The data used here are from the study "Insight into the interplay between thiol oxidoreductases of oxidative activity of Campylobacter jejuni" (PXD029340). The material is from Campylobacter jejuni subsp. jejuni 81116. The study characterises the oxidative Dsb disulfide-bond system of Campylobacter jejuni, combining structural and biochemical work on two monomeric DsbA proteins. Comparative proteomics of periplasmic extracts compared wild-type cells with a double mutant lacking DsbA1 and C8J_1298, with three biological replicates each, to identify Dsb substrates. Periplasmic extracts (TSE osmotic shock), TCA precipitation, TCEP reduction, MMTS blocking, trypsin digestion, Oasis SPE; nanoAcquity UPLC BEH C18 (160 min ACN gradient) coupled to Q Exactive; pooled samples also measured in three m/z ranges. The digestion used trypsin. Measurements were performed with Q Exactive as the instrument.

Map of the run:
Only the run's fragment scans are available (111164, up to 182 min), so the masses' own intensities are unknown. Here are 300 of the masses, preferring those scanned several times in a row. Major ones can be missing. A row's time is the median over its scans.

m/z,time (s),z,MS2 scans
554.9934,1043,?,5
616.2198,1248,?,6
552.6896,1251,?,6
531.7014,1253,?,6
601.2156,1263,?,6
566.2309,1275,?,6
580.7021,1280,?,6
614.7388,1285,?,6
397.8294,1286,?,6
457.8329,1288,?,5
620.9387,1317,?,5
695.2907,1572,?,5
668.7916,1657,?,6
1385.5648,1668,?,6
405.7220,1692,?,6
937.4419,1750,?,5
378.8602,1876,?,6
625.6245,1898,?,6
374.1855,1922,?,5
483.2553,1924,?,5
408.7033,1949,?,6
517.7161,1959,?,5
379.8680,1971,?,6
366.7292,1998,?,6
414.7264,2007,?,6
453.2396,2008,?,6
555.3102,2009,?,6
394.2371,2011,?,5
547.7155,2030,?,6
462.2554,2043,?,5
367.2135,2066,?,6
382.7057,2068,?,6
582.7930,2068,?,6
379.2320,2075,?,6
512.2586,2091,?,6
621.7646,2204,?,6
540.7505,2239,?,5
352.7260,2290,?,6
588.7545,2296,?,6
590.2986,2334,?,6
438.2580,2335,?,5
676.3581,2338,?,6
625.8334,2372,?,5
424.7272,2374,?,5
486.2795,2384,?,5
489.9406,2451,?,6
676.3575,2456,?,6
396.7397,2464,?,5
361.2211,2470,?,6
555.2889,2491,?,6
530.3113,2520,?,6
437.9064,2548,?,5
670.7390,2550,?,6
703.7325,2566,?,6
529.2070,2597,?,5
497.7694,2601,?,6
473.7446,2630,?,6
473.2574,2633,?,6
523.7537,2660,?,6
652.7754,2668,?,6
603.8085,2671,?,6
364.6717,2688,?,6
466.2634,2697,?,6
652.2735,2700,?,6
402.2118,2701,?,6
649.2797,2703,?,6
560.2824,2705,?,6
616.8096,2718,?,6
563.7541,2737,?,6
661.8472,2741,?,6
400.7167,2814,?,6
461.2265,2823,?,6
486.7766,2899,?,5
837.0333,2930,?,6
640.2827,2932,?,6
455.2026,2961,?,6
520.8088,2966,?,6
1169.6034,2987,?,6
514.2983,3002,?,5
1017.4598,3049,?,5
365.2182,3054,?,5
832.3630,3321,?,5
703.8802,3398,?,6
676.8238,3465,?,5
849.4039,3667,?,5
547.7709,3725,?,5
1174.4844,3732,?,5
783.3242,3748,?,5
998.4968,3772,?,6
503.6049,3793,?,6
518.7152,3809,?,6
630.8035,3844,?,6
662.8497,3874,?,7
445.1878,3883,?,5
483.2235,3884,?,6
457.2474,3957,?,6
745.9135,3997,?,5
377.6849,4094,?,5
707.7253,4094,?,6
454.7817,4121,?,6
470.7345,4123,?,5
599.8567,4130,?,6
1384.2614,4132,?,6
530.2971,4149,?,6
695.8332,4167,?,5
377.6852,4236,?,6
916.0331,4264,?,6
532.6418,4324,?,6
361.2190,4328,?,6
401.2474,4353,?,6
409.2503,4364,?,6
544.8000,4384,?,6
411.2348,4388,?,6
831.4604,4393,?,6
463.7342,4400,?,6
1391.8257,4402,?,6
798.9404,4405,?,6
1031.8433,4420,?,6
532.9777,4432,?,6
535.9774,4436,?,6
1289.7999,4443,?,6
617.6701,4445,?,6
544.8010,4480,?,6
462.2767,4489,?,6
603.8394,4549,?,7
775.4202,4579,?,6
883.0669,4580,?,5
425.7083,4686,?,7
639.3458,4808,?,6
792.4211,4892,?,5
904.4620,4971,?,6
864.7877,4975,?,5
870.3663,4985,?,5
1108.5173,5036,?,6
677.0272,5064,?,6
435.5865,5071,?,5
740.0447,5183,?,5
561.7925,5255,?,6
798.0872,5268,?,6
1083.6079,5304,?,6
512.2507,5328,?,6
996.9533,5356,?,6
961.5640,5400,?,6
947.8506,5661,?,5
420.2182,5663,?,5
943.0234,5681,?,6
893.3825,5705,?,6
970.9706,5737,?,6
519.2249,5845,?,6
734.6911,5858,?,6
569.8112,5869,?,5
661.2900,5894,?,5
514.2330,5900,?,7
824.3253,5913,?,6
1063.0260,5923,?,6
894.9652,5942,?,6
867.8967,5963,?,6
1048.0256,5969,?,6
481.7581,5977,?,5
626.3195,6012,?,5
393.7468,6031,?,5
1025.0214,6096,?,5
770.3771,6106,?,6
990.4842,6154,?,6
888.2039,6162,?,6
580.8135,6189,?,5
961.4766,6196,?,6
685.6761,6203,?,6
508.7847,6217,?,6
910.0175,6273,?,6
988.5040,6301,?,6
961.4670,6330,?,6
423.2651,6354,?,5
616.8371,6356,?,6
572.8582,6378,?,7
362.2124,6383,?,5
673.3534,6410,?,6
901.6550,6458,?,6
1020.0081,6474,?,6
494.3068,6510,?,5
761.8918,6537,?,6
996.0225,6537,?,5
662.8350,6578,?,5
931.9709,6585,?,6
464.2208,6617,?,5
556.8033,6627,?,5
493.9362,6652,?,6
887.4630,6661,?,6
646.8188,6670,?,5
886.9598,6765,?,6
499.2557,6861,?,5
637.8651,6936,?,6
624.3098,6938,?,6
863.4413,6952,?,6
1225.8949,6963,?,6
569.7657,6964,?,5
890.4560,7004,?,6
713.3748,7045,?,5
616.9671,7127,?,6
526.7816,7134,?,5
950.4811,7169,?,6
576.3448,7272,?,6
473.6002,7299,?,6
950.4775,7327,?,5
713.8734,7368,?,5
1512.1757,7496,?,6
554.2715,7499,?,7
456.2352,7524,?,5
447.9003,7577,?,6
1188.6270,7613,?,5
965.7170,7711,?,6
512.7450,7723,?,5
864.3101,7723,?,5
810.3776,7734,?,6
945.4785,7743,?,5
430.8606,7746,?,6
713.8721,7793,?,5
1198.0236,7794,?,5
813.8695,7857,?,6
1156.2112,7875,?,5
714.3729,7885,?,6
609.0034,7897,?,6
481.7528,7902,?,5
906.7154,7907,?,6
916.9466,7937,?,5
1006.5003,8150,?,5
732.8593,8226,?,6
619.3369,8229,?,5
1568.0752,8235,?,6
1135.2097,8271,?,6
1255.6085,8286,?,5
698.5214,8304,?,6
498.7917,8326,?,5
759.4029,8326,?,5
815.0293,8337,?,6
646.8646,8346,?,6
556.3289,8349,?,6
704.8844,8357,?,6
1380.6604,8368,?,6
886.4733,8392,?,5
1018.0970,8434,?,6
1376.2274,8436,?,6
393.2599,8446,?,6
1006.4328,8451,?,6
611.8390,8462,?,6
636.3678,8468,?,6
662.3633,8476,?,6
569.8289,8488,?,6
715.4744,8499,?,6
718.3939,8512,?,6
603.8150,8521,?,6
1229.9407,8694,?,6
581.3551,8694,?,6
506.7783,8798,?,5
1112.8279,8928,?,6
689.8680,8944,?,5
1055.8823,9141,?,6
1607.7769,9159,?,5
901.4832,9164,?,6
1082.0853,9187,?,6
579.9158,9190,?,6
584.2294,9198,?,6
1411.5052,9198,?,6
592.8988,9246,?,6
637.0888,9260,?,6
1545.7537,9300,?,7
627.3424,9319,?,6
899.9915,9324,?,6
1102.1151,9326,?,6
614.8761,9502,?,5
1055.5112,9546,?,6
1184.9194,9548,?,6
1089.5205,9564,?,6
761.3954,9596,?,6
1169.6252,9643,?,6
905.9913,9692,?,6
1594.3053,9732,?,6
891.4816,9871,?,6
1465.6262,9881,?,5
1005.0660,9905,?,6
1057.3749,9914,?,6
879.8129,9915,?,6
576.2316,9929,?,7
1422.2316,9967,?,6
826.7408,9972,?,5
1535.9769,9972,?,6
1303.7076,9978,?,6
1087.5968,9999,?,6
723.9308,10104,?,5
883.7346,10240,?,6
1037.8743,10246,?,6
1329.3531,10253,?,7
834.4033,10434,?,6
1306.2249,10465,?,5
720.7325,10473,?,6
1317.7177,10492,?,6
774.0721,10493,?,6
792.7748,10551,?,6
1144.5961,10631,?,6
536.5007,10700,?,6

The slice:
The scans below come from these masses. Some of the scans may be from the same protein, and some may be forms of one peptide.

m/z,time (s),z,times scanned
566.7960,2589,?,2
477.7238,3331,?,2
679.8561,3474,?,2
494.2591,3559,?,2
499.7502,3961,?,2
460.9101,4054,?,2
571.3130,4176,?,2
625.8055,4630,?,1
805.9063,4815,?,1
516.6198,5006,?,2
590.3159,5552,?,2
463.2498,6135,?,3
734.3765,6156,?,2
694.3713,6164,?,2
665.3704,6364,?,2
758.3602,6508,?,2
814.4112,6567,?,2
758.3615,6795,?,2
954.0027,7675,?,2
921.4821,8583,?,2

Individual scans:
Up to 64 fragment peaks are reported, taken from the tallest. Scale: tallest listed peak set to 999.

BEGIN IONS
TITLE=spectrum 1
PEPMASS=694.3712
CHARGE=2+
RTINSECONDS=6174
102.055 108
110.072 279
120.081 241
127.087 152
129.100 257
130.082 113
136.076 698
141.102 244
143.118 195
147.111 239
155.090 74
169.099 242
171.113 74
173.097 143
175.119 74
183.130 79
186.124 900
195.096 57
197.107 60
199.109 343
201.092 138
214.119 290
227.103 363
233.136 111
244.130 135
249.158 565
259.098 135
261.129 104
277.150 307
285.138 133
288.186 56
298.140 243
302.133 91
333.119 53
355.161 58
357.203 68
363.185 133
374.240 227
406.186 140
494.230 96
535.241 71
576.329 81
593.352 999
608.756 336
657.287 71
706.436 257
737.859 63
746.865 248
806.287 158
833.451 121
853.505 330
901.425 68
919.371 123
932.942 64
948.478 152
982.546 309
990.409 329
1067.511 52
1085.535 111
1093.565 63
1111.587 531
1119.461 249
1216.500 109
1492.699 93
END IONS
Explained peaks:
| m/z | ion |
|---|---|
| 175.12 | y1 |
| 593.35 | y5 |
| 706.44 | y6 |
| 853.51 | y7 |
| 982.55 | y8 |
| 1111.59 | y9 |
| 535.24 | b4 |
| 576.33 | y5-NH3 |
| 249.16 | a2 |
| 102.06 | imm(E) |
| 110.07 | imm(H) |
| 120.08 | imm(F) |
| 136.08 | imm(Y) |
Ranked matches:
- YLEEFIPAHLR (confident)

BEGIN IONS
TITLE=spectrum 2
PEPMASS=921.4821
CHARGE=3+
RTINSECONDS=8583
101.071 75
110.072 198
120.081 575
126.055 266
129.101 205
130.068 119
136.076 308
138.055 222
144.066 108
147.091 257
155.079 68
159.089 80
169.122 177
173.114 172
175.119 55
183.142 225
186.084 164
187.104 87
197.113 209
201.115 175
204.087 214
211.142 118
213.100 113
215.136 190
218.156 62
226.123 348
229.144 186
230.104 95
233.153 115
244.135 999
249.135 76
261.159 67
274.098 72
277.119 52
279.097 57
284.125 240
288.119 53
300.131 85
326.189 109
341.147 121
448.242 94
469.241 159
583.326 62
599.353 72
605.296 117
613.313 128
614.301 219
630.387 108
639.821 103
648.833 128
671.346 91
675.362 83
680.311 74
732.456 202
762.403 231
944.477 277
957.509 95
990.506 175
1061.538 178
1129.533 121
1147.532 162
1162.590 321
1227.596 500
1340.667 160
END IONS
Explained peaks:
| m/z | ion |
|---|---|
| 448.24 | y4 |
| 675.36 | y6 |
| 762.40 | y7 |
| 990.51 | y9 |
| 1061.54 | y10 |
| 1162.59 | y11 |
| 599.35 | b5 |
| 944.48 | b9 |
| 1227.60 | b12 |
| 614.30 | b12(2+) |
| 1340.67 | b13 |
| 129.10 | y1-H2O |
| 605.30 | b12-H2O(2+) |
| 284.13 | int. PAD |
| 288.12 | int. TAD |
| 120.08 | imm(F) |
Ranked matches:
- RLSLEGSNSPADIFITADISNLTEAK (probable)

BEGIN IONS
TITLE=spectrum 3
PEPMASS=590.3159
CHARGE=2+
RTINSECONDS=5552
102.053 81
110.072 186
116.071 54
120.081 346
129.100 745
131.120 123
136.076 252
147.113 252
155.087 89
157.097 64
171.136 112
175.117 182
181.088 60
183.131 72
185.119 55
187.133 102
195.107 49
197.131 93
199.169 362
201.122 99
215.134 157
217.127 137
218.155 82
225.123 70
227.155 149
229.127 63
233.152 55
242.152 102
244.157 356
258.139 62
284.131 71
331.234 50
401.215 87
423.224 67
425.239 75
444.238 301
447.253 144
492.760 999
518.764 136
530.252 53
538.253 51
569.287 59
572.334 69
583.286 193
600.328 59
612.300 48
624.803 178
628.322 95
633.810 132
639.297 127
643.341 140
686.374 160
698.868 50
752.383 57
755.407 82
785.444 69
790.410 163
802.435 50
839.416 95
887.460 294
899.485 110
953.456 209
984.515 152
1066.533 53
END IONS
Explained peaks:
| m/z | ion |
|---|---|
| 147.11 | y1 |
| 423.22 | y3 |
| 538.25 | y4 |
| 639.30 | y5 |
| 752.38 | y6 |
| 839.42 | y7 |
| 953.46 | y8 |
| 1066.53 | y9 |
| 120.08 | imm(F) |
Ranked matches:
- LLNSITDFEK (confident)

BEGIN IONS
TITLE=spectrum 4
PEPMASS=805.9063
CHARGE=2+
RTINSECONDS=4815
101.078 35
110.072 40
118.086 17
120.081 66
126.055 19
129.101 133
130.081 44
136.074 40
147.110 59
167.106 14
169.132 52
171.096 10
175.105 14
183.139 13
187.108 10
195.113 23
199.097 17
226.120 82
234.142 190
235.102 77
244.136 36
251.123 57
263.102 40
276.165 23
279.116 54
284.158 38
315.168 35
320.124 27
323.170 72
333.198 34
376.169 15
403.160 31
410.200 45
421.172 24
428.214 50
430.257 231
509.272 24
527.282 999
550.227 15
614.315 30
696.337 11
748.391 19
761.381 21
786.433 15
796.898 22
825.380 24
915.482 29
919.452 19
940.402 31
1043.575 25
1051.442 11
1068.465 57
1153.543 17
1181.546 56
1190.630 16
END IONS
Explained peaks:
| m/z | ion |
|---|---|
| 147.11 | y1 |
| 234.14 | y2 |
| 786.43 | y7 |
| 915.48 | y8 |
| 1043.58 | y9 |
| 1190.63 | y10 |
| 748.39 | y13(2+) |
| 263.10 | b2 |
| 320.12 | b3 |
| 421.17 | b4 |
| 696.34 | b6 |
| 825.38 | b7 |
| 940.40 | b8 |
| 1068.47 | b9 |
| 1181.55 | b10 |
| 129.10 | y1-H2O |
| 403.16 | b4-H2O |
| 550.23 | b5-H2O |
| 1051.44 | b9-NH3 |
| 796.90 | prec-H2O(2+) |
| 284.16 | int. PVS |
| 120.08 | imm(F) |
Ranked matches:
- DFGTFKEDQIPVSK (confident)

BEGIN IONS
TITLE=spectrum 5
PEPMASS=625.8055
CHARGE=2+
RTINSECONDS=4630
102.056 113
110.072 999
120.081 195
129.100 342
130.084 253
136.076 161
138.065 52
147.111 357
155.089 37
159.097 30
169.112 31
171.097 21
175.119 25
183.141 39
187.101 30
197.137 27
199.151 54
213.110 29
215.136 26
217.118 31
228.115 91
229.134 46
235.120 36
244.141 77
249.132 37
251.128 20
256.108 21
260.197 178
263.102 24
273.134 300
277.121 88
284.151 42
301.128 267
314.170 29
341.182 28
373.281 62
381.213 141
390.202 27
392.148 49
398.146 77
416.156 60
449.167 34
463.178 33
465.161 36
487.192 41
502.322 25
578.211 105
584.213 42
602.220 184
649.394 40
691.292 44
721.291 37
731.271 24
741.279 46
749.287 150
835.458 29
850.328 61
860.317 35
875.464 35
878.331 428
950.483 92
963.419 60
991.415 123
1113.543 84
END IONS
Explained peaks:
| m/z | ion |
|---|---|
| 147.11 | y1 |
| 260.20 | y2 |
| 373.28 | y3 |
| 502.32 | y4 |
| 649.39 | y5 |
| 835.46 | y7 |
| 950.48 | y8 |
| 1113.54 | y9 |
| 301.13 | b2 |
| 416.16 | b3 |
| 487.19 | b4 |
| 602.22 | b5 |
| 749.29 | b6 |
| 878.33 | b7 |
| 991.42 | b8 |
| 398.15 | b3-H2O |
| 584.21 | b5-H2O |
| 731.27 | b6-H2O |
| 860.32 | b7-H2O |
| 273.13 | a2 |
| 721.29 | a6 |
| 963.42 | a8 |
| 263.10 | int. DF |
| 390.20 | int. FEI |
| 449.17 | int. DADF |
| 465.16 | int. YDAD |
| 102.06 | imm(E) |
| 110.07 | imm(H) |
| 120.08 | imm(F) |
| 136.08 | imm(Y) |
Ranked matches:
- HYDADFEIIK (confident)

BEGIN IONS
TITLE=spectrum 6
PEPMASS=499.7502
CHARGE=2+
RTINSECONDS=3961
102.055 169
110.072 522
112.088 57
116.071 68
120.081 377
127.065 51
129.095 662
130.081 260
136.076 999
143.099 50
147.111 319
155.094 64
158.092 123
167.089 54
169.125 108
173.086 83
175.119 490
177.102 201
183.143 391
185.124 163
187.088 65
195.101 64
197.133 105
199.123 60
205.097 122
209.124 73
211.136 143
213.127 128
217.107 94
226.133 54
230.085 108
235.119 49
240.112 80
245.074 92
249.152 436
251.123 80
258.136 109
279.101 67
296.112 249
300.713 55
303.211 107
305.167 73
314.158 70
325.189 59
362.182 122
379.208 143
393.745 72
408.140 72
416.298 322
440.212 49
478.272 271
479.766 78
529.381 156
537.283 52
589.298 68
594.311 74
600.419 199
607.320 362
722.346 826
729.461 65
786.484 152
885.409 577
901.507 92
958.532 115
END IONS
Explained peaks:
| m/z | ion |
|---|---|
| 175.12 | y1 |
| 379.21 | y3 |
| 478.27 | y4 |
| 607.32 | y5 |
| 722.35 | y6 |
| 885.41 | y7 |
| 158.09 | y1-NH3 |
| 362.18 | y3-NH3 |
| 408.14 | int. YDE |
| 102.06 | imm(E) |
| 112.09 | imm(R-NH3) |
| 120.08 | imm(F) |
| 136.08 | imm(Y) |
Ranked matches:
- IYDEVGFR (confident)

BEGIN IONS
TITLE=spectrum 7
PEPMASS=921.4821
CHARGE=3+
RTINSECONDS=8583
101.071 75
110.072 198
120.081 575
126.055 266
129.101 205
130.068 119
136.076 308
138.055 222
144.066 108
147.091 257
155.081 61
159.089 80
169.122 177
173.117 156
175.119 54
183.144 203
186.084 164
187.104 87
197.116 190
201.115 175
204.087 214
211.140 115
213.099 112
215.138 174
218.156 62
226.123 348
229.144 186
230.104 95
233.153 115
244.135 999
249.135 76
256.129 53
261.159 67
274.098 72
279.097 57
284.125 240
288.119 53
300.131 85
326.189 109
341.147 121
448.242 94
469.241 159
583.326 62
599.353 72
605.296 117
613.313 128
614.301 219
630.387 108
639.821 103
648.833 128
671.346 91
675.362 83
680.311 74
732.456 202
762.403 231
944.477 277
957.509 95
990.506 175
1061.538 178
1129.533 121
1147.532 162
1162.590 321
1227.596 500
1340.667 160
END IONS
Same precursor as scan 2 and at about the same time. Shared peaks include that scan's b12(2+), b13, y4, y6, y7, y9, y10 and y11.
Explained peaks:
| m/z | ion |
|---|---|
| 448.24 | y4 |
| 675.36 | y6 |
| 762.40 | y7 |
| 990.51 | y9 |
| 1061.54 | y10 |
| 1162.59 | y11 |
| 599.35 | b5 |
| 944.48 | b9 |
| 1227.60 | b12 |
| 614.30 | b12(2+) |
| 1340.67 | b13 |
| 129.10 | y1-H2O |
| 605.30 | b12-H2O(2+) |
| 256.13 | int. SPA |
| 284.13 | int. PAD |
| 288.12 | int. TAD |
| 120.08 | imm(F) |
Ranked matches:
- RLSLEGSNSPADIFITADISNLTEAK (probable)

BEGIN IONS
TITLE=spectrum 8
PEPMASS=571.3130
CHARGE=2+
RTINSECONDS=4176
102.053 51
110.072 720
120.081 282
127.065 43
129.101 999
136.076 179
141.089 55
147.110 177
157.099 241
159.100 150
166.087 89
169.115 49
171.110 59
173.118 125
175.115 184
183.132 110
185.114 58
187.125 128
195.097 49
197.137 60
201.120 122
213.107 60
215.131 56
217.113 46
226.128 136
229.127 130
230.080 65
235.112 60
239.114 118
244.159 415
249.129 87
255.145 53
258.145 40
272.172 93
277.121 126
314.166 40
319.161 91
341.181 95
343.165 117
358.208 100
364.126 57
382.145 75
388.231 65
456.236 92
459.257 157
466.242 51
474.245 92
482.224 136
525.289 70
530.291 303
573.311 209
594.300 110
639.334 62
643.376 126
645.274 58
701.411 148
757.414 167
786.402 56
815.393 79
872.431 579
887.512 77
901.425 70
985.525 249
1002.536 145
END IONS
Explained peaks:
| m/z | ion |
|---|---|
| 358.21 | y3 |
| 459.26 | y4 |
| 530.29 | y5 |
| 643.38 | y6 |
| 757.41 | y7 |
| 872.43 | y8 |
| 985.53 | y9 |
| 157.10 | b2 |
| 341.18 | y3-NH3 |
| 482.22 | b5-NH3 |
| 129.10 | a2 |
Ranked matches:
- GVLDNLATNPK (confident)

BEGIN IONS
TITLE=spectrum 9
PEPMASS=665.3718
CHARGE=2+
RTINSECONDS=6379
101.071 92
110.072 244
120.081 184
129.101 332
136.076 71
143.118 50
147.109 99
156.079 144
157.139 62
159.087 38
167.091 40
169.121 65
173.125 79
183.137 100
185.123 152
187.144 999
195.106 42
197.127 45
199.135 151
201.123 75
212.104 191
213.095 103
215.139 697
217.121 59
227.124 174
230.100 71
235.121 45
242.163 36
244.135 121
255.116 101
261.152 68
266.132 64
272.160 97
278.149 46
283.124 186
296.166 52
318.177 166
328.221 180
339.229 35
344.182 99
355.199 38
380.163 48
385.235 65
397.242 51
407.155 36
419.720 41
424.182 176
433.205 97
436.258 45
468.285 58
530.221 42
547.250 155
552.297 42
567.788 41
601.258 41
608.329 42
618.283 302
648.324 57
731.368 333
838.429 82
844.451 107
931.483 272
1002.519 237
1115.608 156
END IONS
Explained peaks:
| m/z | ion |
|---|---|
| 318.18 | y3 |
| 433.21 | y4 |
| 547.25 | y5 |
| 618.28 | y6 |
| 731.37 | y7 |
| 844.45 | y8 |
| 931.48 | y9 |
| 1002.52 | y10 |
| 1115.61 | y11 |
| 215.14 | b2 |
| 328.22 | b3 |
| 129.10 | y1-H2O |
| 530.22 | y5-NH3 |
| 601.26 | y6-NH3 |
| 197.13 | b2-H2O |
| 468.29 | b5-H2O |
| 187.14 | a2 |
| 201.12 | int. SI |
| 272.16 | int. LAS |
Ranked matches:
- TLLASIIANDGNK (confident)

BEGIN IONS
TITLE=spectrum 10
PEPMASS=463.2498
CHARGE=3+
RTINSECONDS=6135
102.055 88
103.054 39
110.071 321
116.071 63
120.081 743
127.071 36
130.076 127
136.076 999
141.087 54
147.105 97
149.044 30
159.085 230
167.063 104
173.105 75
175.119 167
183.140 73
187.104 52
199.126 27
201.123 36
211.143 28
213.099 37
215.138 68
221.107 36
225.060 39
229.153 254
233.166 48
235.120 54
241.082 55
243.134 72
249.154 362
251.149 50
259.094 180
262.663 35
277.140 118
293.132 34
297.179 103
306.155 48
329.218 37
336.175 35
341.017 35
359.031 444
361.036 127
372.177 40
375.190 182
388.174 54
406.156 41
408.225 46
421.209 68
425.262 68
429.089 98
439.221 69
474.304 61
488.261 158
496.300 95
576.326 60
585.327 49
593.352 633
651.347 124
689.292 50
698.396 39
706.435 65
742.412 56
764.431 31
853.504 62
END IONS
Same neutral mass as scan 1, at another charge. Shared peaks include that scan's y1, y5, y6 and y7.
Explained peaks:
| m/z | ion |
|---|---|
| 175.12 | y1 |
| 425.26 | y3 |
| 496.30 | y4 |
| 593.35 | y5 |
| 297.18 | y5(2+) |
| 706.44 | y6 |
| 853.50 | y7 |
| 576.33 | y5-NH3 |
| 211.14 | int. IP |
| 215.14 | int. LE-CO |
| 241.08 | int. EE-H2O |
| 243.13 | int. LE |
| 251.15 | int. HL |
| 259.09 | int. EE |
| 306.16 | int. PAH |
| 372.18 | int. LEE |
| 102.06 | imm(E) |
| 110.07 | imm(H) |
| 120.08 | imm(F) |
| 136.08 | imm(Y) |
Ranked matches:
- YLEEFIPAHLR (confident)

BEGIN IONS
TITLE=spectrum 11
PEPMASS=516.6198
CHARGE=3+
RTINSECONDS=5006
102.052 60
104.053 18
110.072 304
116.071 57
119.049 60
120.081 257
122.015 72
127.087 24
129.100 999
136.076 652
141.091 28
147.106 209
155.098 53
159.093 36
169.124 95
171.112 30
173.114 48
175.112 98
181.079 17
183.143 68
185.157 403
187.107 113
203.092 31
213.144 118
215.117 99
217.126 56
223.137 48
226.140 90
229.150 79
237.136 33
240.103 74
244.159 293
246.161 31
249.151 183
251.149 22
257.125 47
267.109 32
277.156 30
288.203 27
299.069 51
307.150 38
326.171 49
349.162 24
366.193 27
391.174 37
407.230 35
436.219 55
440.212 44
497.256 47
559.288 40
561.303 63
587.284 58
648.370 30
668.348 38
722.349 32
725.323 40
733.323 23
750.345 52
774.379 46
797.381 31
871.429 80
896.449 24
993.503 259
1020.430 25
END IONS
Explained peaks:
| m/z | ion |
|---|---|
| 407.23 | y3 |
| 797.38 | y6 |
| 896.45 | y7 |
| 993.50 | y8 |
| 497.26 | y8(2+) |
| 561.30 | y9(2+) |
| 440.21 | y7-NH3(2+) |
| 326.17 | int. PVE |
| 587.28 | int. PVENF |
| 750.35 | int. PVENFY |
| 120.08 | imm(F) |
| 136.08 | imm(Y) |
Ranked matches:
- LVDVKPVENFYPK (confident)

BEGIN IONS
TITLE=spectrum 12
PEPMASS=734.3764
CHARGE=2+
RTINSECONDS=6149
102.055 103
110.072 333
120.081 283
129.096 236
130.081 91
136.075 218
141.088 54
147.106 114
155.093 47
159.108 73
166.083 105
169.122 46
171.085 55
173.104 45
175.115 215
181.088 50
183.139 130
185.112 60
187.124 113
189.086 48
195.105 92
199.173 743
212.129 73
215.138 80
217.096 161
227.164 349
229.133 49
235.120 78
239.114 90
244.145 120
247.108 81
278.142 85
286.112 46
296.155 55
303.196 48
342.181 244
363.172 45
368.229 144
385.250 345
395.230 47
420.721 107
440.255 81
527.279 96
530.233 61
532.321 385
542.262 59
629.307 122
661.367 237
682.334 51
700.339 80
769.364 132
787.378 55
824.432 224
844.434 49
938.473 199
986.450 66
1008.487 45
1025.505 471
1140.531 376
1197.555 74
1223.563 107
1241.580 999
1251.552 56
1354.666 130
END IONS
Explained peaks:
| m/z | ion |
|---|---|
| 532.32 | y4 |
| 661.37 | y5 |
| 824.43 | y6 |
| 938.47 | y7 |
| 1025.51 | y8 |
| 1140.53 | y9 |
| 1241.58 | y10 |
| 1354.67 | y11 |
| 368.23 | y3-NH3 |
| 1008.49 | y8-NH3 |
| 1223.56 | y10-H2O |
| 215.14 | int. LT |
| 102.06 | imm(E) |
| 120.08 | imm(F) |
| 136.08 | imm(Y) |
Ranked matches:
- ILTDSNYEFPIR (confident)

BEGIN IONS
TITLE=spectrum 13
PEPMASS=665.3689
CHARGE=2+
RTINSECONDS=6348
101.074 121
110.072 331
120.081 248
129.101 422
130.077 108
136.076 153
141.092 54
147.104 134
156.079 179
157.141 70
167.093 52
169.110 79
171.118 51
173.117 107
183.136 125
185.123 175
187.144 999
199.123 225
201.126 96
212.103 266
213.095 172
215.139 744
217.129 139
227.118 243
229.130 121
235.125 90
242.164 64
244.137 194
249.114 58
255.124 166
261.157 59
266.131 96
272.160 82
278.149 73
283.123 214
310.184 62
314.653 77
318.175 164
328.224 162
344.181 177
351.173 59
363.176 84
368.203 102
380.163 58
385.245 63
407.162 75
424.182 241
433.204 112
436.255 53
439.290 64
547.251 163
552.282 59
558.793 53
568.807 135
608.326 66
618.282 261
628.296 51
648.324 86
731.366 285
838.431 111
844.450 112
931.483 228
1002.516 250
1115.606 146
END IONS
The same precursor as scan 9. Recurring here: that scan's y4, y5, y6, y7, y8, y9, y10 and y11.
Explained peaks:
| m/z | ion |
|---|---|
| 261.16 | y2 |
| 318.18 | y3 |
| 433.20 | y4 |
| 547.25 | y5 |
| 618.28 | y6 |
| 731.37 | y7 |
| 844.45 | y8 |
| 931.48 | y9 |
| 1002.52 | y10 |
| 1115.61 | y11 |
| 215.14 | b2 |
| 328.22 | b3 |
| 129.10 | y1-H2O |
| 187.14 | a2 |
| 272.16 | int. LAS |
| 385.25 | int. LLAS |
Ranked matches:
- TLLASIIANDGNK (confident)

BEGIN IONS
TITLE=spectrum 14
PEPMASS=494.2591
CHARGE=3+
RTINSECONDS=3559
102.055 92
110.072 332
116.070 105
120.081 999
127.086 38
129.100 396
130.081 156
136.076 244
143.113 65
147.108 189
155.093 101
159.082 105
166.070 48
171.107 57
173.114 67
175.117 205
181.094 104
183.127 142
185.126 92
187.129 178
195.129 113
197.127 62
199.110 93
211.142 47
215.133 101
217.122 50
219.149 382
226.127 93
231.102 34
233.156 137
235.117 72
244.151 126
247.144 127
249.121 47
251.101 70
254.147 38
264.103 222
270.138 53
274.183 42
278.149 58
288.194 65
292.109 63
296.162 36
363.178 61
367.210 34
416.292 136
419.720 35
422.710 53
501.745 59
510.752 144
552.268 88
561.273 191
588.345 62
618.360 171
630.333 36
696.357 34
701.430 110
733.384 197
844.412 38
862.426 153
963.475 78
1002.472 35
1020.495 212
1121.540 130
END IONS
Explained peaks:
| m/z | ion |
|---|---|
| 175.12 | y1 |
| 416.29 | y3 |
| 618.36 | y5 |
| 733.38 | y6 |
| 862.43 | y7 |
| 963.48 | y8 |
| 1020.50 | y9 |
| 510.75 | y9(2+) |
| 1121.54 | y10 |
| 561.27 | y10(2+) |
| 247.14 | b2 |
| 844.41 | y7-H2O |
| 422.71 | y7-H2O(2+) |
| 1002.47 | y9-H2O |
| 501.75 | y9-H2O(2+) |
| 552.27 | y10-H2O(2+) |
| 219.15 | a2 |
| 102.06 | imm(E) |
| 120.08 | imm(F) |
Ranked matches:
- VFLTGTEDSDKIR (confident)

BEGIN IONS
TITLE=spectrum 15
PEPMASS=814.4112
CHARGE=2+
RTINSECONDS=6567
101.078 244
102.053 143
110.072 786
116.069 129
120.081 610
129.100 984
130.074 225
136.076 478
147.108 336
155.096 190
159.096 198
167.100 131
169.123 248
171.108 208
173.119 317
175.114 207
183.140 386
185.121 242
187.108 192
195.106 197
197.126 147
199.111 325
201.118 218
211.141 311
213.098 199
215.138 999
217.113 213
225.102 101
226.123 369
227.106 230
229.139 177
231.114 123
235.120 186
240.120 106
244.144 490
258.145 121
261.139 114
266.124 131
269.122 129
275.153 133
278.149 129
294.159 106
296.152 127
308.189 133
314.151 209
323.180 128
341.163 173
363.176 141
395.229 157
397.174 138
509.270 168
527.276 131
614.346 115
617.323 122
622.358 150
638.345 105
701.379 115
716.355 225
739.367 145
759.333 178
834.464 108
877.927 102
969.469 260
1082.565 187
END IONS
Explained peaks:
| m/z | ion |
|---|---|
| 614.35 | y5 |
| 701.38 | y6 |
| 258.15 | y2-NH3 |
| 120.08 | imm(F) |
Ranked matches:
- KFMEFMLSPEIQK (possible)

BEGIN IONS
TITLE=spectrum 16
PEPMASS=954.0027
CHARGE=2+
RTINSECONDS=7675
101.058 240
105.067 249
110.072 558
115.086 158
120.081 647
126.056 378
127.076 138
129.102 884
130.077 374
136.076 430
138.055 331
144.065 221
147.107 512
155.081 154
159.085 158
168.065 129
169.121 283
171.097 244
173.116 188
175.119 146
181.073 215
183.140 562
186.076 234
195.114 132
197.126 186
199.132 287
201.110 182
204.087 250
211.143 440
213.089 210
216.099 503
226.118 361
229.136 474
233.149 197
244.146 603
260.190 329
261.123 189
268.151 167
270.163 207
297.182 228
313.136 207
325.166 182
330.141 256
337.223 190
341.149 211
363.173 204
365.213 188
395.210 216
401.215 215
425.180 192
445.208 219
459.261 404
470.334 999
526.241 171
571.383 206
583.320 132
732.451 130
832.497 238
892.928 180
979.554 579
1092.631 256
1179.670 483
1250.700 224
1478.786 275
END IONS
Explained peaks:
| m/z | ion |
|---|---|
| 470.33 | y4 |
| 571.38 | y5 |
| 832.50 | y7 |
| 979.55 | y8 |
| 1092.63 | y9 |
| 1179.67 | y10 |
| 1250.70 | y11 |
| 1478.79 | y13 |
| 216.10 | b2 |
| 330.14 | b4 |
| 129.10 | y1-H2O |
| 120.08 | imm(F) |
Ranked matches:
- SQGGVNNASIFFNTPLIK (confident)

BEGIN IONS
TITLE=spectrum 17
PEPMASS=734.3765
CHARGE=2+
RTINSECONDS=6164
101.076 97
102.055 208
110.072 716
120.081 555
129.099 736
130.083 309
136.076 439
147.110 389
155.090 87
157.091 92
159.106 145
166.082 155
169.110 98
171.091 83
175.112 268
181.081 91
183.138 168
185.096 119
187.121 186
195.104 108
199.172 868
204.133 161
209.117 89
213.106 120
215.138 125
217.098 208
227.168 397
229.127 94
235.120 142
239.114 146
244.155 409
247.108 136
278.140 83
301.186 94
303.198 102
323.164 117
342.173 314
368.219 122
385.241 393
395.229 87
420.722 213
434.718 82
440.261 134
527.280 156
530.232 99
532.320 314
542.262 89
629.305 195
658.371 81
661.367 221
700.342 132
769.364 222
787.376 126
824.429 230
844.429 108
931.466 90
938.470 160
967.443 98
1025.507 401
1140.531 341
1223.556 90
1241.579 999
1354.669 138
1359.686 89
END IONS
Same precursor as scan 12 and at about the same time. Shared peaks include scan 12's y4, y5, y6, y7, y8, y9, y10 and y11.
Explained peaks:
| m/z | ion |
|---|---|
| 532.32 | y4 |
| 661.37 | y5 |
| 824.43 | y6 |
| 938.47 | y7 |
| 1025.51 | y8 |
| 1140.53 | y9 |
| 1241.58 | y10 |
| 1354.67 | y11 |
| 1223.56 | y10-H2O |
| 102.06 | imm(E) |
| 120.08 | imm(F) |
| 136.08 | imm(Y) |
Ranked matches:
- ILTDSNYEFPIR (confident)

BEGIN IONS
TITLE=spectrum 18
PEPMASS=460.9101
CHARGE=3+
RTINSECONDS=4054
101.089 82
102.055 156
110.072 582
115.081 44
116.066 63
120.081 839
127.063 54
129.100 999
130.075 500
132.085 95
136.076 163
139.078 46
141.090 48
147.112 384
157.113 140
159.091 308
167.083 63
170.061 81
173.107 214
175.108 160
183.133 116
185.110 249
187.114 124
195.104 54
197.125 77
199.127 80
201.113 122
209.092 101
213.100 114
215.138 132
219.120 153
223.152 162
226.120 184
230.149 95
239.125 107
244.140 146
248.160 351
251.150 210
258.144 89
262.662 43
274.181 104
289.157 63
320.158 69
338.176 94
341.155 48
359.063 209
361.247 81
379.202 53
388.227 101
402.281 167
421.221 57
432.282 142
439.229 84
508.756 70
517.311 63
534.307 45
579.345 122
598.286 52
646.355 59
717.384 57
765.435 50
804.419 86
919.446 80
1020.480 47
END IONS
Explained peaks:
| m/z | ion |
|---|---|
| 147.11 | y1 |
| 248.16 | y2 |
| 361.25 | y3 |
| 432.28 | y4 |
| 579.35 | y5 |
| 765.44 | y6 |
| 1020.48 | b8 |
| 230.15 | y2-H2O |
| 439.23 | y7-NH3(2+) |
| 226.12 | b2-H2O |
| 598.29 | b5-H2O |
| 102.06 | imm(E) |
| 120.08 | imm(F) |
| 159.09 | imm(W) |
Ranked matches:
- DKDKEWFAITK (confident)

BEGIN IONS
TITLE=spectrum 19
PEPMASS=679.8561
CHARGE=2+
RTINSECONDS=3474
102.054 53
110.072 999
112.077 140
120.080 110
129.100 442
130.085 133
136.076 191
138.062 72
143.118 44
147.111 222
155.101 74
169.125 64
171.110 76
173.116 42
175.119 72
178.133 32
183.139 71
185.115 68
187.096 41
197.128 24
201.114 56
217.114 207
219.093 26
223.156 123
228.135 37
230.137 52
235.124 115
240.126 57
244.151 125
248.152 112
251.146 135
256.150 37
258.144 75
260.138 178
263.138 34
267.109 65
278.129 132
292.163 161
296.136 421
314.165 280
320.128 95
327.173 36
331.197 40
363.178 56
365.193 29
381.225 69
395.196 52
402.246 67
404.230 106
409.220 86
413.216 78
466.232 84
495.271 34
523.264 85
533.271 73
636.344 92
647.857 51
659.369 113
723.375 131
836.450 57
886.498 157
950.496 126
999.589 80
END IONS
Explained peaks:
| m/z | ion |
|---|---|
| 147.11 | y1 |
| 395.20 | y3 |
| 466.23 | y4 |
| 836.45 | y8 |
| 950.50 | y9 |
| 296.14 | b3 |
| 409.22 | b4 |
| 523.26 | b5 |
| 636.34 | b6 |
| 723.38 | b7 |
| 130.09 | y1-NH3 |
| 331.20 | y3-CH4SO |
| 659.37 | y7-CH4SO |
| 886.50 | y9-CH4SO |
| 278.13 | b3-H2O |
| 381.23 | a4 |
| 647.86 | prec-CH4SO(2+) |
| 258.14 | int. ISG |
| 320.13 | int. AM[Oxidation]T |
| 365.19 | int. HIN |
| 110.07 | imm(H) |
Ranked matches:
- GTHINISGIAM[Oxidation]TK (confident)

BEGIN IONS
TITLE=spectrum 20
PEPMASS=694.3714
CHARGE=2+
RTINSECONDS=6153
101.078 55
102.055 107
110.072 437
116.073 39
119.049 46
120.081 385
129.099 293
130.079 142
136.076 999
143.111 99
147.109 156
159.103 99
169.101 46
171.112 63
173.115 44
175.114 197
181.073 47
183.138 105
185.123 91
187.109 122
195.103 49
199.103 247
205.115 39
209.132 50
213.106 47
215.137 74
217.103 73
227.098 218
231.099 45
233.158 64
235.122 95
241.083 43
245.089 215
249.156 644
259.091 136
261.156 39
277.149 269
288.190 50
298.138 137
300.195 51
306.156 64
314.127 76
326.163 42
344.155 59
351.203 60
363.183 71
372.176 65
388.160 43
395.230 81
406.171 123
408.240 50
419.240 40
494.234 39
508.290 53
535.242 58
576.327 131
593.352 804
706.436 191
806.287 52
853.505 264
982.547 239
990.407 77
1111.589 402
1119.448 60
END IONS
The same precursor as scan 1 and at about the same time. Recurring here: scan 1's b4, y5, y6, y7, y8 and y9.
Explained peaks:
| m/z | ion |
|---|---|
| 593.35 | y5 |
| 706.44 | y6 |
| 853.51 | y7 |
| 982.55 | y8 |
| 1111.59 | y9 |
| 535.24 | b4 |
| 408.24 | y3-NH3 |
| 576.33 | y5-NH3 |
| 231.10 | int. EE-CO |
| 241.08 | int. EE-H2O |
| 259.09 | int. EE |
| 306.16 | int. PAH |
| 372.18 | int. LEE |
| 419.24 | int. IPAH |
| 102.06 | imm(E) |
| 110.07 | imm(H) |
| 120.08 | imm(F) |
| 136.08 | imm(Y) |
Ranked matches:
- YLEEFIPAHLR (confident)

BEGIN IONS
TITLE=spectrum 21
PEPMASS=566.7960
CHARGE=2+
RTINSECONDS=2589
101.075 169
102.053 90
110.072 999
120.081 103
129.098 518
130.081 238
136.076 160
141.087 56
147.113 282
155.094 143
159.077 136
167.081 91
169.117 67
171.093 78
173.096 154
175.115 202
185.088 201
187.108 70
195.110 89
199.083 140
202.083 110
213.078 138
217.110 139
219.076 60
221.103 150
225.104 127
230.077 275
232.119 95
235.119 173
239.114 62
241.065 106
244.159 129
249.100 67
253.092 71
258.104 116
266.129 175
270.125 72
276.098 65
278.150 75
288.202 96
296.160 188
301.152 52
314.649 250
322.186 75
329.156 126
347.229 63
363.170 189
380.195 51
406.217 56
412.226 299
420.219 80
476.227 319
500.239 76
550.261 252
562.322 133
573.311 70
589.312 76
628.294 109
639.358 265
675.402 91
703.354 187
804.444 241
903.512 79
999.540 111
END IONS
Explained peaks:
| m/z | ion |
|---|---|
| 147.11 | y1 |
| 347.23 | y3 |
| 562.32 | y5 |
| 675.40 | y6 |
| 804.44 | y7 |
| 903.51 | y8 |
| 230.08 | b2 |
| 202.08 | a2 |
| 301.15 | a3 |
Ranked matches:
- NDVELSQTVK (probable)

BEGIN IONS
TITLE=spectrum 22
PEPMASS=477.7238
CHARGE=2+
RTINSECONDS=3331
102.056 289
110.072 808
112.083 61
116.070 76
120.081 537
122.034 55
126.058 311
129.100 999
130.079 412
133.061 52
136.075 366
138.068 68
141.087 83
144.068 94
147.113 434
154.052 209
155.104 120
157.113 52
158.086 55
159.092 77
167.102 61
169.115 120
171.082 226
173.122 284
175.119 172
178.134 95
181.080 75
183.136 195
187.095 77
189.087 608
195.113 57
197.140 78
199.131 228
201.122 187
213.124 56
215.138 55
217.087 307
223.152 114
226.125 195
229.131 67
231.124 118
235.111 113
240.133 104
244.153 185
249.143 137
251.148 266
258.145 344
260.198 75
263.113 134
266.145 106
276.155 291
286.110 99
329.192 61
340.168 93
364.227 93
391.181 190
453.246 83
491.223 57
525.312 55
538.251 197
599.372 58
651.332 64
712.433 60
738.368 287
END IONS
Explained peaks:
| m/z | ion |
|---|---|
| 147.11 | y1 |
| 276.16 | y2 |
| 391.18 | y3 |
| 538.25 | y4 |
| 651.33 | y5 |
| 738.37 | y6 |
| 129.10 | y1-H2O |
| 258.15 | y2-H2O |
| 189.09 | a2 |
| 102.06 | imm(E) |
| 120.08 | imm(F) |
Ranked matches:
- SESLFDEK (probable)

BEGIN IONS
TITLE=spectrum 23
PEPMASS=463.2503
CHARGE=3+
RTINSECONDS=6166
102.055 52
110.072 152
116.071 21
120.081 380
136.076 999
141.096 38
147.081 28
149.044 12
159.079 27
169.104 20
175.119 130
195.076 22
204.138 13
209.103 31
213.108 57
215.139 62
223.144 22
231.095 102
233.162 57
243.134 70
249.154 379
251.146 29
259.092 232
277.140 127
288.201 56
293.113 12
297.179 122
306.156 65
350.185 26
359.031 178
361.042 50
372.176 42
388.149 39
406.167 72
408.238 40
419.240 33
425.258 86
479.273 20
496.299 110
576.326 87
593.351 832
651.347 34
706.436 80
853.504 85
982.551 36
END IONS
Same neutral mass as scan 20, in a different charge state and at about the same time. Shared peaks include scan 20's y5, y6, y7 and y8.
Explained peaks:
| m/z | ion |
|---|---|
| 175.12 | y1 |
| 288.20 | y2 |
| 425.26 | y3 |
| 496.30 | y4 |
| 593.35 | y5 |
| 297.18 | y5(2+) |
| 706.44 | y6 |
| 853.50 | y7 |
| 982.55 | y8 |
| 408.24 | y3-NH3 |
| 479.27 | y4-NH3 |
| 576.33 | y5-NH3 |
| 209.10 | int. AH |
| 215.14 | int. LE-CO |
| 243.13 | int. LE |
| 259.09 | int. EE |
| 306.16 | int. PAH |
| 372.18 | int. LEE |
| 419.24 | int. IPAH |
| 102.06 | imm(E) |
| 110.07 | imm(H) |
| 120.08 | imm(F) |
| 136.08 | imm(Y) |
Ranked matches:
- YLEEFIPAHLR (confident)

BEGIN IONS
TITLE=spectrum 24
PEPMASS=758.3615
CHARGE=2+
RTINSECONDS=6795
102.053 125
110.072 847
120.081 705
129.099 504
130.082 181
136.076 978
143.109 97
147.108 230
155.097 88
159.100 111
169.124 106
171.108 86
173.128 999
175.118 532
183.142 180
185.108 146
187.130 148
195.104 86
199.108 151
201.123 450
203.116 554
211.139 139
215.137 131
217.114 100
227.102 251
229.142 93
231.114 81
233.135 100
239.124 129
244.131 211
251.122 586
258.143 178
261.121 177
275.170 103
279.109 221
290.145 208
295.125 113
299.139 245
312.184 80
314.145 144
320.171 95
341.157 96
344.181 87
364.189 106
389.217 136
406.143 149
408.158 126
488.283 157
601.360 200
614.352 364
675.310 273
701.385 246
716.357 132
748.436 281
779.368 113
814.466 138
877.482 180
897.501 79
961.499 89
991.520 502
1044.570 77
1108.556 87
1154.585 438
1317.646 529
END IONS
Explained peaks:
| m/z | ion |
|---|---|
| 275.17 | y2 |
| 614.35 | y5 |
| 701.39 | y6 |
| 814.47 | y7 |
| 961.50 | y8 |
| 1108.56 | y9 |
| 408.16 | b3 |
| 258.14 | y2-NH3 |
| 897.50 | y8-CH4SO |
| 1044.57 | y9-CH4SO |
| 251.12 | a2 |
| 102.05 | imm(E) |
| 120.08 | imm(F) |
Ranked matches:
- FMEFM[Oxidation]LSPEIQK (confident)

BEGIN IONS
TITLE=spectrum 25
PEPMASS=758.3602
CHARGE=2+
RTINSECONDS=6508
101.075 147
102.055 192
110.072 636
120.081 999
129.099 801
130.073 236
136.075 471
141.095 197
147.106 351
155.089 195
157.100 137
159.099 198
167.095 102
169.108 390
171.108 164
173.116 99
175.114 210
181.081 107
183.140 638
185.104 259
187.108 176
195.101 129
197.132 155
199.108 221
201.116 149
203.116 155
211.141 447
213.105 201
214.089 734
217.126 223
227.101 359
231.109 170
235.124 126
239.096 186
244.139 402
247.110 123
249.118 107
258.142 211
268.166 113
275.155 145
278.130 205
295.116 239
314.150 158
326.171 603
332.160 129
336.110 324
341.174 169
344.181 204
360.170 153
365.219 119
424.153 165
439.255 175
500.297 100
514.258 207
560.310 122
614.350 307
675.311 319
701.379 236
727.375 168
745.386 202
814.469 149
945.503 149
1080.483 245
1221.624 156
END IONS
The same precursor as scan 24, but 5 min earlier. A modification may sit on another residue here, which would move the fragments between the two sites. Recurring here: scan 24's y5, y6 and y7.
Explained peaks:
| m/z | ion |
|---|---|
| 614.35 | y5 |
| 701.38 | y6 |
| 814.47 | y7 |
| 945.50 | y8 |
| 1221.62 | y10 |
| 295.12 | b2 |
| 424.15 | b3 |
| 258.14 | y2-NH3 |
| 102.06 | imm(E) |
| 120.08 | imm(F) |
Ranked matches:
- FM[Oxidation]EFMLSPEIQK (confident)

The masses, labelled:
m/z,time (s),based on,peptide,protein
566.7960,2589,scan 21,NDVELSQTVK,Fe(3+) ABC transporter substrate-binding protein (A0A1J6P832)
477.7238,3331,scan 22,SESLFDEK,Periplasmic protein (A0A6C7WWY9)
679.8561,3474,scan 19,GTHINISGIAM[Oxidation]TK,Fe(3+) ABC transporter substrate-binding protein (A0A1J6P832)
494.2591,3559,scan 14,VFLTGTEDSDKIR,Periplasmic protein (A0A6C7WWY9)
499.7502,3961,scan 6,IYDEVGFR,Fe(3+) ABC transporter substrate-binding protein (A0A1J6P832)
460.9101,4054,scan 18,DKDKEWFAITK,Fe(3+) ABC transporter substrate-binding protein (A0A1J6P832)
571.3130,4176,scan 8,GVLDNLATNPK,Fe(3+) ABC transporter substrate-binding protein (A0A1J6P832)
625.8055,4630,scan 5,HYDADFEIIK,Fe(3+) ABC transporter substrate-binding protein (A0A1J6P832)
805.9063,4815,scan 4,DFGTFKEDQIPVSK,Fe(3+) ABC transporter substrate-binding protein (A0A1J6P832)
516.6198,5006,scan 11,LVDVKPVENFYPK,Periplasmic protein (A0A6C7WWY9)
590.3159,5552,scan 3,LLNSITDFEK,Periplasmic protein (A0A6C7WWY9)
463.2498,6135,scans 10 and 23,YLEEFIPAHLR,Fe(3+) ABC transporter substrate-binding protein (A0A1J6P832)
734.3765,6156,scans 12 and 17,ILTDSNYEFPIR,Fe(3+) ABC transporter substrate-binding protein (A0A1J6P832)
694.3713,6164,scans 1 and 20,YLEEFIPAHLR,Fe(3+) ABC transporter substrate-binding protein (A0A1J6P832)
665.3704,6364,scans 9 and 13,TLLASIIANDGNK,Fe(3+) ABC transporter substrate-binding protein (A0A1J6P832)
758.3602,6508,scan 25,FM[Oxidation]EFMLSPEIQK,Fe(3+) ABC transporter substrate-binding protein (A0A1J6P832)
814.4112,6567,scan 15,KFMEFMLSPEIQK (uncertain),"Fe(3+) ABC transporter substrate-binding protein (A0A1J6P832), if the peptide is right"
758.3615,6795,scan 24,FMEFM[Oxidation]LSPEIQK,Fe(3+) ABC transporter substrate-binding protein (A0A1J6P832)
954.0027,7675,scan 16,SQGGVNNASIFFNTPLIK,Periplasmic protein (A0A6C7WWY9)
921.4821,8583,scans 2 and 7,RLSLEGSNSPADIFITADISNLTEAK,Fe(3+) ABC transporter substrate-binding protein (A0A1J6P832)

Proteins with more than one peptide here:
- Scans 1, 2, 4, 5, 6, 7, 8, 9, 10, 12, 13, 17, 18, 19, 20, 21, 23, 24 and 25: 12 peptides of Fe(3+) ABC transporter substrate-binding protein (GFF90_07150, A0A1J6P832). These scans cover residues 27-36, 59-84, 96-117, 162-174, 182-192, 246-258, 269-316 and 327-334 of its 334 residues. Scan 15 may belong here too.
- Scans 3, 11, 14, 16 and 22: 5 peptides of Periplasmic protein (GHZ31_07655, A0A6C7WWY9). These scans cover residues 22-34, 76-85, 130-142, 258-275 and 365-372 of its 396 residues.